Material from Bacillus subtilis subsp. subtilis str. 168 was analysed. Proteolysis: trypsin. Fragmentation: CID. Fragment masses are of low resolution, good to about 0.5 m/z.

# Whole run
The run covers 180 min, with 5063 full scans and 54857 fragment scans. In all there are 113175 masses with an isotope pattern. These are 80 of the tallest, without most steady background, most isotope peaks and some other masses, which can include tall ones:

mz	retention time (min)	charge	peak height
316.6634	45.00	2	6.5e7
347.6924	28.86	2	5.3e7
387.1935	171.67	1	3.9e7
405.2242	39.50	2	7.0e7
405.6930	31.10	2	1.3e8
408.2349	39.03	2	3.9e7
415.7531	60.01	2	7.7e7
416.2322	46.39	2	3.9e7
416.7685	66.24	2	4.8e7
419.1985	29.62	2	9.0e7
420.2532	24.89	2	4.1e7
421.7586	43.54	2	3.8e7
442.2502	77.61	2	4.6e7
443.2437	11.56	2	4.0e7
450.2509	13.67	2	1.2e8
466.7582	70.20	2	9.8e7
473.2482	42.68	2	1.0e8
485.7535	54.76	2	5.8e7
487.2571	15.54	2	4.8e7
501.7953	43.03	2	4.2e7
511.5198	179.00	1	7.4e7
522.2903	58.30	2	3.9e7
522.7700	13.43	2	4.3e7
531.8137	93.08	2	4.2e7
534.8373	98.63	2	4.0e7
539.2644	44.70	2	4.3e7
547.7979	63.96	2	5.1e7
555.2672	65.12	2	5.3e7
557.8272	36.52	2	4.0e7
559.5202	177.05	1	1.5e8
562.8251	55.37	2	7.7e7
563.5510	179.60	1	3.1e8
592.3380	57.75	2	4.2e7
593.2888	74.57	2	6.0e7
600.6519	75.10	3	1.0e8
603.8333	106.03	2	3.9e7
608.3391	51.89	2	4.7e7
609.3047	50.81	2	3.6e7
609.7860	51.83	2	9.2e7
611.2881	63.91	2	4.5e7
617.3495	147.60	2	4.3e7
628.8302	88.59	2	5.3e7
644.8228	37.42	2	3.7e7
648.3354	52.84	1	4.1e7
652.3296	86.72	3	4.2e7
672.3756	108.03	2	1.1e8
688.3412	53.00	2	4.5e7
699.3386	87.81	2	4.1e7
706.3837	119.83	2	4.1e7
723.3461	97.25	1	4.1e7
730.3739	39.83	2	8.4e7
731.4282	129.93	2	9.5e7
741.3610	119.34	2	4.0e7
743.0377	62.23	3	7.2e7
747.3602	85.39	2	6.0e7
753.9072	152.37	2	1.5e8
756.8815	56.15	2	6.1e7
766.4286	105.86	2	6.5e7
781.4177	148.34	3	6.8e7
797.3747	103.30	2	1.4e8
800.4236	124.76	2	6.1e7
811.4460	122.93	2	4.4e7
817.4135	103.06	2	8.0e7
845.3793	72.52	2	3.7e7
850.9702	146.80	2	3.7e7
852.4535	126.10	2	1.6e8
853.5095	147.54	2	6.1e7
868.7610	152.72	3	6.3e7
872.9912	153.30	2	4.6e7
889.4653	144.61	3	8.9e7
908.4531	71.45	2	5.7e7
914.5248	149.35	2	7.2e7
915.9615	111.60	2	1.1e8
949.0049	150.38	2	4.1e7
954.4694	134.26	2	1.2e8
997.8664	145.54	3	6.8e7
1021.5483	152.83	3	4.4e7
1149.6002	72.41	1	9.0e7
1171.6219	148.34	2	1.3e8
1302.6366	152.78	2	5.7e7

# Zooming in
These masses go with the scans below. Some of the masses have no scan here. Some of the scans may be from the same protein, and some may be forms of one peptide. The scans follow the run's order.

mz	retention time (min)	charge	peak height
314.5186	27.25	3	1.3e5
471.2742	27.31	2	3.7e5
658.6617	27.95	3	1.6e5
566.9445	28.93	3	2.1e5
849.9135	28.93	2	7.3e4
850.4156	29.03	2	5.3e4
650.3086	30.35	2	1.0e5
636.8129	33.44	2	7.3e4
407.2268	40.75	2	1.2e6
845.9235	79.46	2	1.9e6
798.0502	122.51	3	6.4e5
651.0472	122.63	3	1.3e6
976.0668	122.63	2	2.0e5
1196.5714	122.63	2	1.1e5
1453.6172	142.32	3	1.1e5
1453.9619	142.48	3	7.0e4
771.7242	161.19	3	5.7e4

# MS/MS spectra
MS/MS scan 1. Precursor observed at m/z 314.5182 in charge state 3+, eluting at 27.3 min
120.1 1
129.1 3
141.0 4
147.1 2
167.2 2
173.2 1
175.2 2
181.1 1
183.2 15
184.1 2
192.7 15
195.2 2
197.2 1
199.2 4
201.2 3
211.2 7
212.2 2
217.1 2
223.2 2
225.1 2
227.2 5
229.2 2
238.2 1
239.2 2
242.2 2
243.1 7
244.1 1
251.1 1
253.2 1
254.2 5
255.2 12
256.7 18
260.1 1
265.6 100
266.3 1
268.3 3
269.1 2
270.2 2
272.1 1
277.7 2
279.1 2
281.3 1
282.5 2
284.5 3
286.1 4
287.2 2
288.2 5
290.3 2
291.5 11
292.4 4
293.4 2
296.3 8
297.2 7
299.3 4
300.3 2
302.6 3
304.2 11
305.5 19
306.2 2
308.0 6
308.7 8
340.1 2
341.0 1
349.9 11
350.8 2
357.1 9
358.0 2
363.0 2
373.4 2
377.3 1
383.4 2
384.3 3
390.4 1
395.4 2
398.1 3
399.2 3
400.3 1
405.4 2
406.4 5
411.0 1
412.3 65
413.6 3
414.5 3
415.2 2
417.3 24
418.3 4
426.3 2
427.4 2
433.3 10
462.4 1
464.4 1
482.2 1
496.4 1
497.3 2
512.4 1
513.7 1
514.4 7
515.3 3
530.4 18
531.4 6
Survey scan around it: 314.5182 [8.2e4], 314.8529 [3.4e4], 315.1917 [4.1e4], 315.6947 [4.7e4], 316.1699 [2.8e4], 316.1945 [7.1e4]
Candidate peptides:
* KIGIPEER | 98%
Ion assignments:
| m/z | ion |
|---|---|
| 175.2 | y1 |
| 304.2 | y2 |
| 433.3 | y3 |
| 530.4 | y4 |
| 265.6 | y4++ |
| 242.2 | b2 |
| 299.3 | b3 |
| 412.3 | b4 |
| 255.2 | b5++ |
| 308.7 | parent-H2O+++ |
| 531.4 | y4 isotope |

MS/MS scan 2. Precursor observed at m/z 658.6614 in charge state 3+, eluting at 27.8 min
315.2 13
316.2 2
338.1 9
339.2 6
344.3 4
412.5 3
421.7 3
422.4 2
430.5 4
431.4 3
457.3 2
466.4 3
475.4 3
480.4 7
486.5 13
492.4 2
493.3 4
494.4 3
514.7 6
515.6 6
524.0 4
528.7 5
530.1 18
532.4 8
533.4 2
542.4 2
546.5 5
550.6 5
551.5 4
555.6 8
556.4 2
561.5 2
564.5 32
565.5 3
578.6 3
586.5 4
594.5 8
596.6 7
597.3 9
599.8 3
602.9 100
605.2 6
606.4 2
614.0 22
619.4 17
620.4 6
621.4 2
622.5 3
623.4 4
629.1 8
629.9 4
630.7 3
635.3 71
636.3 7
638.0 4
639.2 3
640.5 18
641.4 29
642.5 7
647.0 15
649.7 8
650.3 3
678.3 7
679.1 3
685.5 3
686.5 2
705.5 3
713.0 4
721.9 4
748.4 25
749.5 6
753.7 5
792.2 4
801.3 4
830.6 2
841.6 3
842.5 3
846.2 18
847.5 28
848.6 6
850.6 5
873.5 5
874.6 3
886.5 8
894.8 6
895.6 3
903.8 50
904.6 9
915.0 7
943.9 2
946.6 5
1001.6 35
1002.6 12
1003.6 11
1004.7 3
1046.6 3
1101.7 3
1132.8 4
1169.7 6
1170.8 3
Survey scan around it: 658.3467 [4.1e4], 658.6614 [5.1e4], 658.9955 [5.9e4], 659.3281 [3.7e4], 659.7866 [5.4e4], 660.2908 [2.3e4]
Candidate peptides:
* APN(+0.98)GQHVHEGVVESGTVQK | 75%
* APNGQ(+0.98)HVHEGVVESGTVQK | 10%
Ion assignments, assuming the first:
| m/z | ion |
|---|---|
| 475.4 | y4 |
| 532.4 | y5 |
| 619.4 | y6 |
| 748.4 | y7 |
| 847.5 | y8 |
| 946.6 | y9 |
| 846.2 | y16++ |
| 903.8 | y17++ |
| 602.9 | y17+++ |
| 486.5 | b9++ |
| 614.0 | b12++ |
| 555.6 | b11-H2O++ |
| 564.5 | b11++ or y16+++ |
| 635.3 | y12++ or y18+++ |
| 533.4 | y5 isotope |
| 620.4 | y6 isotope |
| 749.5 | y7 isotope |
| 848.6 | y8 isotope |

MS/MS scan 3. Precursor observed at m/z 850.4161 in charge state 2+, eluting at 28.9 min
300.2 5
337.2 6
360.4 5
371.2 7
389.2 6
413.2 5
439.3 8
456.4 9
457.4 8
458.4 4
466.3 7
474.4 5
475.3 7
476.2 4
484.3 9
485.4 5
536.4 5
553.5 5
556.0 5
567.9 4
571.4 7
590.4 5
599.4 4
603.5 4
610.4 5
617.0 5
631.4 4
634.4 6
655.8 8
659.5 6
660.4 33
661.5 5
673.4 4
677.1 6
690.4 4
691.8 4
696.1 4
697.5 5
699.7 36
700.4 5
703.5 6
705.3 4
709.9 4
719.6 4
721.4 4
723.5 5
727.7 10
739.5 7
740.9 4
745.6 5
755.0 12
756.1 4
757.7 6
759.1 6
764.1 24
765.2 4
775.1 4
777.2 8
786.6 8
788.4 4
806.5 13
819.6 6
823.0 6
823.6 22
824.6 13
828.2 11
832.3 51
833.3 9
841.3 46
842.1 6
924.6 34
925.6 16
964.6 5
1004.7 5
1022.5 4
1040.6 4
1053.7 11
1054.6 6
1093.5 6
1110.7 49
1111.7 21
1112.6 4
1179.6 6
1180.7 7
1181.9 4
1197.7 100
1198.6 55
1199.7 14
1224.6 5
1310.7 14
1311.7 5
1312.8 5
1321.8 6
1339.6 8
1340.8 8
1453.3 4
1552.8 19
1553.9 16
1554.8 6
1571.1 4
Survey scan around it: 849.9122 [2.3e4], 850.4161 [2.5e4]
Candidate peptides:
* ATESISGETYGKDNVK via the M+1 peak | 99%
Ion assignments:
| m/z | ion |
|---|---|
| 360.4 | y3 |
| 475.3 | y4 |
| 603.5 | y5 |
| 660.4 | y6 |
| 823.6 | y7 |
| 924.6 | y8 |
| 1053.7 | y9 |
| 1110.7 | y10 |
| 1197.7 | y11 |
| 599.4 | y11++ |
| 1310.7 | y12 |
| 699.7 | y13++ |
| 764.1 | y14++ |
| 389.2 | b4 |
| 1224.6 | b12 |
| 727.7 | b14++ |
| 1552.8 | b15 |
| 806.5 | y7-NH3 |
| 1179.6 | y11-H2O |
| 1180.7 | y11-NH3 |
| 755.0 | y14-H2O++ |
| 484.3 | b5-H2O |
| 571.4 | b6-H2O |
| 1321.8 | b13-H2O |
| 474.4 | a5 |
| 841.3 | parent-H2O++ |
| 661.5 | y6 isotope |
| 824.6 | y7 isotope |
| 925.6 | y8 isotope |
| 1054.6 | y9 isotope |
| 1111.7 | y10 isotope |
| 1181.9 | y11-NH3 isotope |
| 1198.6 | y11 isotope |
| 1553.9 | b15 isotope |

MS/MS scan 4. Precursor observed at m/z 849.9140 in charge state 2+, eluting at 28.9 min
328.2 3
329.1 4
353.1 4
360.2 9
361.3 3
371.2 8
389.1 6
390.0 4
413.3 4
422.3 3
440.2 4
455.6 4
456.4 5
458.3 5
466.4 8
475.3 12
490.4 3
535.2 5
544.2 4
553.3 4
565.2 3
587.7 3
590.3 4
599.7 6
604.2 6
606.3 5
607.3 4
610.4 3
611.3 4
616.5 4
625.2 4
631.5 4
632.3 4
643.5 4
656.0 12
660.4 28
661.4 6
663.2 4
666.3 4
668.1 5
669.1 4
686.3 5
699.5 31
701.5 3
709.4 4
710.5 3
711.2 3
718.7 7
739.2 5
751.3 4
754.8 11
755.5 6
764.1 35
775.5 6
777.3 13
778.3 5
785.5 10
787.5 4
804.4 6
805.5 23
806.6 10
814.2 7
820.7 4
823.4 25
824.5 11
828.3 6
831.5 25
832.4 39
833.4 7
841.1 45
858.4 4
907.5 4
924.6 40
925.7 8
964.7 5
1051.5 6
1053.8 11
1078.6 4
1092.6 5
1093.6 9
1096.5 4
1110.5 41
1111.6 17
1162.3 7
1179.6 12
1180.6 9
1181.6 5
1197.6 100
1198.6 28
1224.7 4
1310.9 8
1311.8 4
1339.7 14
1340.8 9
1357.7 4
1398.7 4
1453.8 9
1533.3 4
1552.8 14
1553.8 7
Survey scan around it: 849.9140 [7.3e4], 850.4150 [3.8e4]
Candidate peptides:
* ATESISGETYGKDNVK | 99%
Ion assignments:
| m/z | ion |
|---|---|
| 360.2 | y3 |
| 475.3 | y4 |
| 660.4 | y6 |
| 823.4 | y7 |
| 924.6 | y8 |
| 1053.8 | y9 |
| 1110.5 | y10 |
| 1197.6 | y11 |
| 1310.9 | y12 |
| 656.0 | y12++ |
| 699.5 | y13++ |
| 764.1 | y14++ |
| 775.5 | b8 |
| 1096.5 | b11 |
| 1224.7 | b12 |
| 1339.7 | b13 |
| 1453.8 | b14 |
| 1552.8 | b15 |
| 458.3 | y4-NH3 |
| 643.5 | y6-NH3 |
| 907.5 | y8-NH3 |
| 1092.6 | y10-H2O |
| 1093.6 | y10-NH3 |
| 1179.6 | y11-H2O |
| 371.2 | b4-H2O |
| 858.4 | b9-H2O |
| 1078.6 | b11-H2O |
| 805.5 | y7-H2O or y15-H2O++ |
| 841.1 | parent-H2O++ |
| 661.4 | y6 isotope |
| 824.5 | y7 isotope |
| 925.7 | y8 isotope |
| 1111.6 | y10 isotope |
| 1198.6 | y11 isotope |
| 1311.8 | y12 isotope |
| 1340.8 | b13 isotope |
| 1553.8 | b15 isotope |

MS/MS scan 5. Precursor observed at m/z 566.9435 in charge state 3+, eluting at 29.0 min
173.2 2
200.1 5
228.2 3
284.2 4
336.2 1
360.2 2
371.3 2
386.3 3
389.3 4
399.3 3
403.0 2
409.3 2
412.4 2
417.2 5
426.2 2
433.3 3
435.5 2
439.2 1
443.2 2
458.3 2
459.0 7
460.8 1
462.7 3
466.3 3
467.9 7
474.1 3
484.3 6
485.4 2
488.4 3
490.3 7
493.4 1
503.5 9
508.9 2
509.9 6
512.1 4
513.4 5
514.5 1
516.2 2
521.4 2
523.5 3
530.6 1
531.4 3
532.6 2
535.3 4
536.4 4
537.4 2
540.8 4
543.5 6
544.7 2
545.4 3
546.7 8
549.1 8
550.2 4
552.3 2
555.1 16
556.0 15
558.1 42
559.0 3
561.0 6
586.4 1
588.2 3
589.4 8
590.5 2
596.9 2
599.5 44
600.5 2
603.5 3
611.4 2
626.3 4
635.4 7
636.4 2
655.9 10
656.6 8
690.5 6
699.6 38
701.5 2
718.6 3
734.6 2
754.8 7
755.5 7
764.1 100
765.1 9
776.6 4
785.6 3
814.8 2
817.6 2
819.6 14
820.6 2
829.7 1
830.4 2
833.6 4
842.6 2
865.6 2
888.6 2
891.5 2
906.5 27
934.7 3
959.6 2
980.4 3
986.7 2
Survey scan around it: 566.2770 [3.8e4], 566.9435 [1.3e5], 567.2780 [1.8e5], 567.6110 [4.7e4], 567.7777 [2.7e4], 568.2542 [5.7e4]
Same neutral mass as scan 4, at another charge and at about the same time. Shared peaks include scan 4's y12++, y13++ and y14++.
Candidate peptides:
* ATESISGETYGKDNVK | 99%
Ion assignments:
| m/z | ion |
|---|---|
| 603.5 | y5 |
| 599.5 | y11++ |
| 655.9 | y12++ |
| 699.6 | y13++ |
| 764.1 | y14++ |
| 589.4 | b6 |
| 906.5 | y8-H2O |
| 590.5 | b6 isotope |

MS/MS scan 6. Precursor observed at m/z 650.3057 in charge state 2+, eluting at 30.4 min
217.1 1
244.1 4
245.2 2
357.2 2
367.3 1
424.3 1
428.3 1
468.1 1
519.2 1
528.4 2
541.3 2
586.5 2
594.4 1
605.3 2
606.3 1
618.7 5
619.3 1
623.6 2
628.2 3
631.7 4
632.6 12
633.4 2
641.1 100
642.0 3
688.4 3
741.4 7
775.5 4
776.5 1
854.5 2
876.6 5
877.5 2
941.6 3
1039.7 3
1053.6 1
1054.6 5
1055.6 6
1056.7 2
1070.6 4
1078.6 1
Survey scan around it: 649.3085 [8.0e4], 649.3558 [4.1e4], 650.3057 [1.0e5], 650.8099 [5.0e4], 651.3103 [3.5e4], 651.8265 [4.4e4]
Candidate peptides:
* (+57.02)-ATESISGETYGK | 85%
Ion assignments:
| m/z | ion |
|---|---|
| 741.4 | y7 |
| 941.6 | y9 |
| 1070.6 | y10 |
| 586.5 | y11++ |
| 541.3 | b5-H2O |
| 641.1 | parent-H2O++ |

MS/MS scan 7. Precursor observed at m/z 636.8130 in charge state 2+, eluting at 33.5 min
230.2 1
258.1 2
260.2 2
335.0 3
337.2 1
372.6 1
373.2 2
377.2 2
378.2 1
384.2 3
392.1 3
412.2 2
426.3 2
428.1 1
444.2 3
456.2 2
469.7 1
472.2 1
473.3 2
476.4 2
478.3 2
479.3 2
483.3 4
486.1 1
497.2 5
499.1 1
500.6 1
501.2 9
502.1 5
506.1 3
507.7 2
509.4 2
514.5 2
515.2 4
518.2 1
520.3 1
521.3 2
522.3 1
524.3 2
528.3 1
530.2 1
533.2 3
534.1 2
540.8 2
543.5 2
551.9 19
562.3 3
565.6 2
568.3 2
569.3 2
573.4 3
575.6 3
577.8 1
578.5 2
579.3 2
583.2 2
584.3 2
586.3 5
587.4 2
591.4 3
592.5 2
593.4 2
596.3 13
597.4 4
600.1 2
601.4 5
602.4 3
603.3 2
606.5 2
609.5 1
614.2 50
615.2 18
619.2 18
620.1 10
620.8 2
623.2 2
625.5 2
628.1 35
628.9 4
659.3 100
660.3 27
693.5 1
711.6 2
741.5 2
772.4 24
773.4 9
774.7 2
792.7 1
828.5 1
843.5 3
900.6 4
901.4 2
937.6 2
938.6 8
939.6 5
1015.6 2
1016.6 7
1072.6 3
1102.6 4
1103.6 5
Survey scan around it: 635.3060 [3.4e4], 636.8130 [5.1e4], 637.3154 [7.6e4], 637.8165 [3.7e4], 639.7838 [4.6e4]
Candidate peptides:
* AVSDGALPSNEGR | 99%
Ion assignments:
| m/z | ion |
|---|---|
| 562.3 | y5 |
| 659.3 | y6 |
| 772.4 | y7 |
| 843.5 | y8 |
| 900.6 | y9 |
| 1015.6 | y10 |
| 1102.6 | y11 |
| 551.9 | y11++ |
| 601.4 | y12++ |
| 501.2 | b6 |
| 614.2 | b7 |
| 412.2 | b5-H2O |
| 483.3 | b6-H2O |
| 596.3 | b7-H2O |
| 586.3 | a7 |
| 628.1 | parent-H2O++ |
| 597.4 | b7-H2O isotope |
| 615.2 | b7 isotope |
| 660.3 | y6 isotope |
| 773.4 | y7 isotope |
| 901.4 | y9 isotope |

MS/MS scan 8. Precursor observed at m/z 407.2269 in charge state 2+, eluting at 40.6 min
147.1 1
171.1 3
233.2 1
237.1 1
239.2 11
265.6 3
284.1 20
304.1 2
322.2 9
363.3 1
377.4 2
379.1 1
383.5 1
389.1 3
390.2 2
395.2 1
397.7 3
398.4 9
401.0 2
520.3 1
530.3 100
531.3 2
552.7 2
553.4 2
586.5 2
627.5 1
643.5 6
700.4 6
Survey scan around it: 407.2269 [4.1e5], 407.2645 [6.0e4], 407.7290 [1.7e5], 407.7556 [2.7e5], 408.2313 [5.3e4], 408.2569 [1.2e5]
Relative to scan 1, this peptide measures about 128.09 Da lighter. Shared peaks include that scan's y2, y4 and y4++. Moved by the same mass: that scan's b3 to 171.1 (b2 here), b4 to 284.1 (b3 here).
Candidate peptides:
* IGIPEER | 95%
Ion assignments:
| m/z | ion |
|---|---|
| 304.1 | y2 |
| 530.3 | y4 |
| 265.6 | y4++ |
| 643.5 | y5 |
| 322.2 | y5++ |
| 700.4 | y6 |
| 171.1 | b2 |
| 284.1 | b3 |
| 398.4 | parent-H2O++ |
| 531.3 | y4 isotope |

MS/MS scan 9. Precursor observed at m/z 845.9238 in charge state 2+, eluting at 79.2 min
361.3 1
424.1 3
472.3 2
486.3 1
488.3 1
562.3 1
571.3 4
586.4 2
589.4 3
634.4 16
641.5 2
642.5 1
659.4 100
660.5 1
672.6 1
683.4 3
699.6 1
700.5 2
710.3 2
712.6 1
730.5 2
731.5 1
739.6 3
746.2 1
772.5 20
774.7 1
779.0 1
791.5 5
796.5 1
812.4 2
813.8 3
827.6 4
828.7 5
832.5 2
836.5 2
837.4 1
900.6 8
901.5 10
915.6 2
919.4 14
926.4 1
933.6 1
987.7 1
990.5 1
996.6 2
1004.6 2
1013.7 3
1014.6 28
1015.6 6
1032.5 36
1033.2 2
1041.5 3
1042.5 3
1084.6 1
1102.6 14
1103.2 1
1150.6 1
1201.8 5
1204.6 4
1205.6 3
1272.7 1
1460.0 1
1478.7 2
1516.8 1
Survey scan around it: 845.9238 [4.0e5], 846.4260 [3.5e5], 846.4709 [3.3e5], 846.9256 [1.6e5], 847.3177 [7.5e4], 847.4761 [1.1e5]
Against scan 7, this peptide measures about 418.22 Da heavier. Shared peaks include scan 7's y5, y6, y7, y9 and y11. Shifted by that mass: scan 7's b6 to 919.4 (b10 here), b7 to 1032.5 (b11 here).
Candidate peptides:
* TVAFAVSDGALPSNEGR | 99%
Ion assignments:
| m/z | ion |
|---|---|
| 361.3 | y3 |
| 562.3 | y5 |
| 659.4 | y6 |
| 772.5 | y7 |
| 900.6 | y9 |
| 1102.6 | y11 |
| 589.4 | b6 |
| 791.5 | b8 |
| 919.4 | b10 |
| 1032.5 | b11 |
| 1516.8 | b16 |
| 641.5 | y6-H2O |
| 472.3 | b5-H2O |
| 571.3 | b6-H2O |
| 901.5 | b10-H2O |
| 1014.6 | b11-H2O |
| 642.5 | y6-H2O isotope |
| 660.5 | y6 isotope |

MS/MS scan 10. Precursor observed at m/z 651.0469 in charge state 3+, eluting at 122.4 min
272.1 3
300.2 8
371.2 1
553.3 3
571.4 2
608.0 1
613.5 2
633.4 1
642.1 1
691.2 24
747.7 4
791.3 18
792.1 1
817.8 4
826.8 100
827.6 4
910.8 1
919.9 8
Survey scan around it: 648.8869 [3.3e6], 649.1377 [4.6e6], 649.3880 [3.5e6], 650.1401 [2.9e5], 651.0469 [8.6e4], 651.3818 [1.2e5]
Candidate peptides:
* IWASIPVSIDLKPIAEAK | 90%
Ion assignments:
| m/z | ion |
|---|---|
| 691.2 | y13++ |
| 747.7 | y14++ |
| 791.3 | y15++ |
| 826.8 | y16++ |
| 919.9 | y17++ |
| 613.5 | y17+++ |
| 300.2 | b2 |
| 371.2 | b3 |
| 571.4 | b5 |
| 553.3 | b5-H2O |
| 272.1 | a2 |

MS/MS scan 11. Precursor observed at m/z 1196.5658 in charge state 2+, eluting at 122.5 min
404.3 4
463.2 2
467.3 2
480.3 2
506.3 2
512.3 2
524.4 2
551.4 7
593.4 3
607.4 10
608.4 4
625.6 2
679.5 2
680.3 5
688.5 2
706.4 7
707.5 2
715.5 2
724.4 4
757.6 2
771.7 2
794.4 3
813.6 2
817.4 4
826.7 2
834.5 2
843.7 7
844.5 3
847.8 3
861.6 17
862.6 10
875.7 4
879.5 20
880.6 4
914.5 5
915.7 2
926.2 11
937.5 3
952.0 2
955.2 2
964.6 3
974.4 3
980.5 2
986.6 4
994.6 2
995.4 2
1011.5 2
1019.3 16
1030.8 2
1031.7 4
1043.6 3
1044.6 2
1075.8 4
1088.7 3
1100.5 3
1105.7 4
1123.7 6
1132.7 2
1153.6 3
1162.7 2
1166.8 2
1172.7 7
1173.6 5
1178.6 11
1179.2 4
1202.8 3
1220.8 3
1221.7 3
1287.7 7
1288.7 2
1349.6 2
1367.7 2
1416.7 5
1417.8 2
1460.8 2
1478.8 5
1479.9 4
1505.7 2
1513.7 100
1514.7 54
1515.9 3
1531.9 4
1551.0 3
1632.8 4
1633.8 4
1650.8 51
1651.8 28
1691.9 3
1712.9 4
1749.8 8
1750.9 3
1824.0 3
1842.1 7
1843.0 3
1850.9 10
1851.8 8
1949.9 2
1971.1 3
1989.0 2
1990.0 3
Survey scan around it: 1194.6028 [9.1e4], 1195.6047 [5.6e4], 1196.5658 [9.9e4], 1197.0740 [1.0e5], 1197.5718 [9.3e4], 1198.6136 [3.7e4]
Candidate peptides:
* ELLSVTVHPEDEEAYEFWAK | 99%
Ion assignments:
| m/z | ion |
|---|---|
| 404.3 | y3 |
| 551.4 | y4 |
| 680.3 | y5 |
| 914.5 | y7 |
| 1043.6 | y8 |
| 1172.7 | y9 |
| 1287.7 | y10 |
| 1416.7 | y11 |
| 1513.7 | y12 |
| 1650.8 | y13 |
| 1749.8 | y14 |
| 1850.9 | y15 |
| 926.2 | y15++ |
| 1949.9 | y16 |
| 1019.3 | y17++ |
| 879.5 | b8 |
| 1105.7 | b10 |
| 1220.8 | b11 |
| 1349.6 | b12 |
| 1478.8 | b13 |
| 1712.9 | b15 |
| 1989.0 | b17 |
| 1632.8 | y13-H2O |
| 1633.8 | y13-NH3 |
| 524.4 | b5-H2O |
| 724.4 | b7-H2O |
| 861.6 | b8-H2O |
| 1460.8 | b13-H2O |
| 1531.9 | b14-H2O |
| 1824.0 | b16-H2O |
| 862.6 | b8-H2O isotope |
| 880.6 | b8 isotope |
| 915.7 | y7 isotope |
| 1044.6 | y8 isotope |
| 1173.6 | y9 isotope |
| 1221.7 | b11 isotope |
| 1288.7 | y10 isotope |
| 1417.8 | y11 isotope |
| 1479.9 | b13 isotope |
| 1514.7 | y12 isotope |
| 1651.8 | y13 isotope |
| 1750.9 | y14 isotope |
| 1851.8 | y15 isotope |
| 1990.0 | b17 isotope |

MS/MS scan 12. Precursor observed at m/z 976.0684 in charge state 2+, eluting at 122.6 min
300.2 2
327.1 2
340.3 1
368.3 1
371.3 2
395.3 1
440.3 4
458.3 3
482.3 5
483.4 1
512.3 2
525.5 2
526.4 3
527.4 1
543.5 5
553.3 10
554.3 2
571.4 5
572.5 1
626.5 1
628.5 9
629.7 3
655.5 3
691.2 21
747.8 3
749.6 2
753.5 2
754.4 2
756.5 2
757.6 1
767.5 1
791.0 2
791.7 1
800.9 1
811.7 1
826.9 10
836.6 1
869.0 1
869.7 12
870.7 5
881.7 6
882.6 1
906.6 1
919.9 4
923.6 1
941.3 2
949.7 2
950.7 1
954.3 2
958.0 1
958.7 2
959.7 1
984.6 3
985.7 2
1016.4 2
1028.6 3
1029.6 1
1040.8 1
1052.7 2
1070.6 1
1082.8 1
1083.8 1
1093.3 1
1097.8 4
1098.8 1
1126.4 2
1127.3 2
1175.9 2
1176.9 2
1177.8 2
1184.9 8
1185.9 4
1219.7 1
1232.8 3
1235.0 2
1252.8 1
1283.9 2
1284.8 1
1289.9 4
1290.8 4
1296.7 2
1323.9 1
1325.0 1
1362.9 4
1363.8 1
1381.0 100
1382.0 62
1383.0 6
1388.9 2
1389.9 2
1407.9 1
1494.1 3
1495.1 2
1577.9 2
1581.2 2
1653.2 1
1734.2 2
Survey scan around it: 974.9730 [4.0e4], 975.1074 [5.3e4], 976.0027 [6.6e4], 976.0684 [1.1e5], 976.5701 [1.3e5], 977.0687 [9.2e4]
The same neutral mass as scan 10, at another charge and at about the same time. Recurring here: scan 10's b2, b3, b5, y13++, y14++, y15++, y16++ and y17++.
Candidate peptides:
* IWASIPVSIDLKPIAEAK | 99%
Ion assignments:
| m/z | ion |
|---|---|
| 628.5 | y6 |
| 756.5 | y7 |
| 869.7 | y8 |
| 984.6 | y9 |
| 1097.8 | y10 |
| 1184.9 | y11 |
| 1283.9 | y12 |
| 1381.0 | y13 |
| 691.2 | y13++ |
| 1494.1 | y14 |
| 747.8 | y14++ |
| 791.0 | y15++ |
| 826.9 | y16++ |
| 919.9 | y17++ |
| 300.2 | b2 |
| 371.3 | b3 |
| 458.3 | b4 |
| 571.4 | b5 |
| 1734.2 | b16 |
| 1362.9 | y13-H2O |
| 440.3 | b4-H2O |
| 553.3 | b5-H2O |
| 543.5 | a5 |
| 554.3 | b5-H2O isotope |
| 572.5 | b5 isotope |
| 757.6 | y7 isotope |
| 870.7 | y8 isotope |
| 985.7 | y9 isotope |
| 1098.8 | y10 isotope |
| 1185.9 | y11 isotope |
| 1284.8 | y12 isotope |
| 1382.0 | y13 isotope |
| 1495.1 | y14 isotope |

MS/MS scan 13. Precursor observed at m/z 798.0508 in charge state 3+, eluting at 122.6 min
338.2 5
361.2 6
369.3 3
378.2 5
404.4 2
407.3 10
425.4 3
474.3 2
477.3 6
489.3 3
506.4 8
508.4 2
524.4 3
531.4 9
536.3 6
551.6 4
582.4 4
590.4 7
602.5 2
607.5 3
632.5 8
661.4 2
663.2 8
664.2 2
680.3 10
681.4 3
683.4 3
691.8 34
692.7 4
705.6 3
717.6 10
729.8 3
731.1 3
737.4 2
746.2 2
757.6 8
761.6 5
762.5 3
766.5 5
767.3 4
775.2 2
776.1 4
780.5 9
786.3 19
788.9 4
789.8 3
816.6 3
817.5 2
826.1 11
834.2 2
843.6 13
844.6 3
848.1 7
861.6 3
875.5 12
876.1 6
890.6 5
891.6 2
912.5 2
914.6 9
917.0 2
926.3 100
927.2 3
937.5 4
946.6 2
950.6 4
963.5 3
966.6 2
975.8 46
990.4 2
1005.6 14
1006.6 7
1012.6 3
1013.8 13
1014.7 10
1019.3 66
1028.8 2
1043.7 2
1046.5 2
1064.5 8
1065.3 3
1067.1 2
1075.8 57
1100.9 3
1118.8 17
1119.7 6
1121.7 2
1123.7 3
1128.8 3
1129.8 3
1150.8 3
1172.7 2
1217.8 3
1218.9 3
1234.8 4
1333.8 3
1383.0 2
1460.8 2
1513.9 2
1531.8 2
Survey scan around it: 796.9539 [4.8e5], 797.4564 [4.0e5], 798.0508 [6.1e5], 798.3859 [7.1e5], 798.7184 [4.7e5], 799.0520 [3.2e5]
The same neutral mass as scan 11, in a different charge state and at about the same time. The peaks in common include scan 11's y4, y5, y7, y8, y9, y12, y15++ and y17++.
Candidate peptides:
* ELLSVTVHPEDEEAYEFWAK | 99%
Ion assignments:
| m/z | ion |
|---|---|
| 404.4 | y3 |
| 551.6 | y4 |
| 680.3 | y5 |
| 843.6 | y6 |
| 914.6 | y7 |
| 1043.7 | y8 |
| 1172.7 | y9 |
| 1513.9 | y12 |
| 757.6 | y12++ |
| 826.1 | y13++ |
| 875.5 | y14++ |
| 926.3 | y15++ |
| 975.8 | y16++ |
| 1019.3 | y17++ |
| 1075.8 | y18++ |
| 717.6 | y18+++ |
| 425.4 | b4-H2O |
| 861.6 | b8-H2O |
| 681.4 | y5 isotope |
| 844.6 | y6 isotope |

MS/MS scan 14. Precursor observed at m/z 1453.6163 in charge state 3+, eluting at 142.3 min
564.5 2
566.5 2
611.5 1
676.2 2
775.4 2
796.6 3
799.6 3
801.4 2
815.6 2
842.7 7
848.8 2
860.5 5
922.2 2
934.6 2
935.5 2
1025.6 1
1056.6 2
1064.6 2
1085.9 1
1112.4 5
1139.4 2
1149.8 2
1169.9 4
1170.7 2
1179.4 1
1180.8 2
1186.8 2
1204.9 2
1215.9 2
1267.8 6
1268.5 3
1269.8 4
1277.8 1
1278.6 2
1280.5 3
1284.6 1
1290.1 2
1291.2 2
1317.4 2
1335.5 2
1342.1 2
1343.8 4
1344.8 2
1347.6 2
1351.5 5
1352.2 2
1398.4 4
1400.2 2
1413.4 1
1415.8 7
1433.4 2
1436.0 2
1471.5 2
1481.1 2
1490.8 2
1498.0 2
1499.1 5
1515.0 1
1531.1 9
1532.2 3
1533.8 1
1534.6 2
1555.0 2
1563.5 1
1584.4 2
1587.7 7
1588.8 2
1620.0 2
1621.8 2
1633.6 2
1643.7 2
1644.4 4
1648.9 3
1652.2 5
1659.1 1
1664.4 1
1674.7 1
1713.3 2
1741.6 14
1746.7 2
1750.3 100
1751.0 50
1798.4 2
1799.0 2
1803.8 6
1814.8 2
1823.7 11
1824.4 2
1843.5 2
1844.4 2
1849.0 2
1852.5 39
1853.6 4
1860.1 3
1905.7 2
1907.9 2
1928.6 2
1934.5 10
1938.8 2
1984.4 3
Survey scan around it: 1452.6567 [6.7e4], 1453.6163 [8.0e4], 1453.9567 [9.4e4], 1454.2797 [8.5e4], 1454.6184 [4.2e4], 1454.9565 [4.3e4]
Candidate peptides:
* LYDTYGFPVELTEEYAEDEN(+0.98)MTVDHEGFEEEMNQQR | 70%
* LYDTYGFPVELTEEYAEDENMTVDHEGFEEEMN(+0.98)QQR | 5%
Ion assignments, assuming the first:
| m/z | ion |
|---|---|
| 1112.4 | y18++ |
| 1169.9 | y19++ |
| 1351.5 | y22++ |
| 1531.1 | y25++ |
| 1587.7 | y26++ |
| 1652.2 | y27++ |
| 1750.3 | y29++ |
| 1823.7 | y30++ |
| 1852.5 | y31++ |
| 1984.4 | y33++ |
| 860.5 | b7 |
| 1056.6 | b9 |
| 1741.6 | y29-H2O++ or y29-NH3++ |

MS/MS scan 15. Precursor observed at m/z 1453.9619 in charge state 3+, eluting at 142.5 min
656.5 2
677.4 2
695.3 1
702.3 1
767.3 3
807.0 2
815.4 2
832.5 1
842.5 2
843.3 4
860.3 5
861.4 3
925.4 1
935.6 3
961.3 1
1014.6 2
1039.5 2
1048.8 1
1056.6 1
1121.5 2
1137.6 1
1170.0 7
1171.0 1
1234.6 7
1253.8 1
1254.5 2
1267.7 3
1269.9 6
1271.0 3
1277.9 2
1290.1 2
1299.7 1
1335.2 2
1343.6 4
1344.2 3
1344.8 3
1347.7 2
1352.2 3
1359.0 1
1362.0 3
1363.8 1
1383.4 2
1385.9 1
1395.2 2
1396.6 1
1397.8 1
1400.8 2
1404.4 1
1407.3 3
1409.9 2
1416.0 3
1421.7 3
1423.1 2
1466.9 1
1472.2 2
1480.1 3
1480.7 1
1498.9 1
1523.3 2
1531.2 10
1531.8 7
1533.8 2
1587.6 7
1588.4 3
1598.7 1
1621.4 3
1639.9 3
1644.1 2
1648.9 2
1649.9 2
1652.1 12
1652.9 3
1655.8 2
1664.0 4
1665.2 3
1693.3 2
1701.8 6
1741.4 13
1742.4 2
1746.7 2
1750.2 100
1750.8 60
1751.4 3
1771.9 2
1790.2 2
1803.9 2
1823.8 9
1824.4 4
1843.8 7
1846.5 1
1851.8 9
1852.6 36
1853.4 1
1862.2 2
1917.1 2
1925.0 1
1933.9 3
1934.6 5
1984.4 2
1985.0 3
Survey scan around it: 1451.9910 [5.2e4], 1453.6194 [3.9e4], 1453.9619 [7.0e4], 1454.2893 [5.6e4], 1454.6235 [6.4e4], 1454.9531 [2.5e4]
Candidate peptides:
* LYDTYGFPVELTEEYAEDENMTVDHEGFEEEMN(+0.98)QQR via the M+1 peak | 40%
* LYDTYGFPVELTEEYAEDEN(+0.98)MTVDHEGFEEEMNQQR via the M+1 peak | 30%
* LYDTYGFPVELTEEYAEDENMTVDHEGFEEEMNQ(+0.98)QR via the M+1 peak | 10%
* LYDTYGFPVELTEEYAEDENMTVDHEGFEEEMNQQ(+0.98)R via the M+1 peak | 10%
Ion assignments, assuming the first:
| m/z | ion |
|---|---|
| 1170.0 | y19++ |
| 1234.6 | y20++ |
| 1269.9 | y21++ |
| 1531.2 | y25++ |
| 1587.6 | y26++ |
| 1652.1 | y27++ |
| 1701.8 | y28++ |
| 1750.2 | y29++ |
| 1823.8 | y30++ |
| 1852.6 | y31++ |
| 1933.9 | y32++ |
| 860.3 | b7 |
| 1741.4 | y29-H2O++ |
| 861.4 | b7 isotope |

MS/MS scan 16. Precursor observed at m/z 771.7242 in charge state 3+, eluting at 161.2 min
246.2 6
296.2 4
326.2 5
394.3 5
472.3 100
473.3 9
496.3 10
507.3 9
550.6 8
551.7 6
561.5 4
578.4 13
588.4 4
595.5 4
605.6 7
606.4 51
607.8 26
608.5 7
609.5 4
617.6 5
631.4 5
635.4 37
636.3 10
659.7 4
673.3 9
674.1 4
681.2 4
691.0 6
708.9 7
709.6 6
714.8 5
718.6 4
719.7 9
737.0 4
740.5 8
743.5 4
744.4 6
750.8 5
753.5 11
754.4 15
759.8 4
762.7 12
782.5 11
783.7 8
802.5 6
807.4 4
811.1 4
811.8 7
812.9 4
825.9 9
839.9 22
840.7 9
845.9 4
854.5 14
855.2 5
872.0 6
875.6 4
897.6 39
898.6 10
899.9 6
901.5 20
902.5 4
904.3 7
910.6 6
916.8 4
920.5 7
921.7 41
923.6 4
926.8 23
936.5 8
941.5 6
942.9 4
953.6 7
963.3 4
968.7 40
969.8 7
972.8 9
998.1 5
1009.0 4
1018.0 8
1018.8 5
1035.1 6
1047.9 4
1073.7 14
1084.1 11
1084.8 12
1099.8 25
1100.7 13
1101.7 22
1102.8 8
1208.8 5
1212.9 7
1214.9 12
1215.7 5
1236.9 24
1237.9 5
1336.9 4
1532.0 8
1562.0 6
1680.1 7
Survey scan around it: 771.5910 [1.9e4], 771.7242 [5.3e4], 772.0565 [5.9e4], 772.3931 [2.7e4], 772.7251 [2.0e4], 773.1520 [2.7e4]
Candidate peptides:
* MFDLVPVVAEIMADFYPEVK | 99%
Ion assignments:
| m/z | ion |
|---|---|
| 246.2 | y2 |
| 472.3 | y4 |
| 635.4 | y5 |
| 782.5 | y6 |
| 897.6 | y7 |
| 968.7 | y8 |
| 1099.8 | y9 |
| 1212.9 | y10 |
| 854.5 | y15++ |
| 904.3 | y16++ |
| 1018.0 | y18++ |
| 394.3 | b3 |
| 507.3 | b4 |
| 606.4 | b5 |
| 802.5 | b7 |
| 901.5 | b8 |
| 972.8 | b9 |
| 1101.7 | b10 |
| 1214.9 | b11 |
| 607.8 | b11++ |
| 673.3 | b12++ |
| 1532.0 | b14 |
| 839.9 | b15++ |
| 921.7 | b16++ |
| 1084.1 | b19++ |
| 588.4 | b5-H2O |
| 578.4 | a5 |
| 473.3 | y4 isotope |
| 636.3 | y5 isotope |
| 898.6 | y7 isotope |
| 902.5 | b8 isotope |
| 969.8 | y8 isotope |
| 1100.7 | y9 isotope |
| 1102.8 | b10 isotope |
| 1215.7 | b11 isotope |

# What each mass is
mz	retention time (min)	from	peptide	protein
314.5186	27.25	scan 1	KIGIPEER	alaS
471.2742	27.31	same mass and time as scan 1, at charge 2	KIGIPEER	alaS
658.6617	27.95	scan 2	APN(+0.98)GQHVHEGVVESGTVQK (uncertain)	alaS, if the peptide is right
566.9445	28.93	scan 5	ATESISGETYGKDNVK	alaS
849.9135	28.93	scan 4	ATESISGETYGKDNVK	alaS
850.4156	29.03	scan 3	ATESISGETYGKDNVK via the M+1 peak	alaS
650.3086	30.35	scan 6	(+57.02)-ATESISGETYGK	alaS
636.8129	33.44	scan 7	AVSDGALPSNEGR	alaS
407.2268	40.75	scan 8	IGIPEER	alaS
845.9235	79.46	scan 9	TVAFAVSDGALPSNEGR	alaS
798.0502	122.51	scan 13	ELLSVTVHPEDEEAYEFWAK	alaS
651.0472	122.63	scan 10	IWASIPVSIDLKPIAEAK	alaS
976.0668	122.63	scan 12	IWASIPVSIDLKPIAEAK	alaS
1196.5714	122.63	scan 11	ELLSVTVHPEDEEAYEFWAK	alaS
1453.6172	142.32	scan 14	LYDTYGFPVELTEEYAEDEN(+0.98)MTVDHEGFEEEMNQQR (uncertain)	alaS, if the peptide is right
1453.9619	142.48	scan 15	LYDTYGFPVELTEEYAEDENMTVDHEGFEEEMN(+0.98)QQR via the M+1 peak (uncertain)	alaS
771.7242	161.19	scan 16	MFDLVPVVAEIMADFYPEVK	alaS

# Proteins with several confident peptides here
- Scans 1, 3, 4, 5, 6, 7, 8, 9, 10, 11, 12, 13, 15 and 16: 10 peptides of Alanine--tRNA ligase (alaS, O34526). These scans cover residues 123-150, 256-271, 284-300, 325-344, 395-430 and 622-639 of its 878 residues. Scans 2 and 14 may belong here too.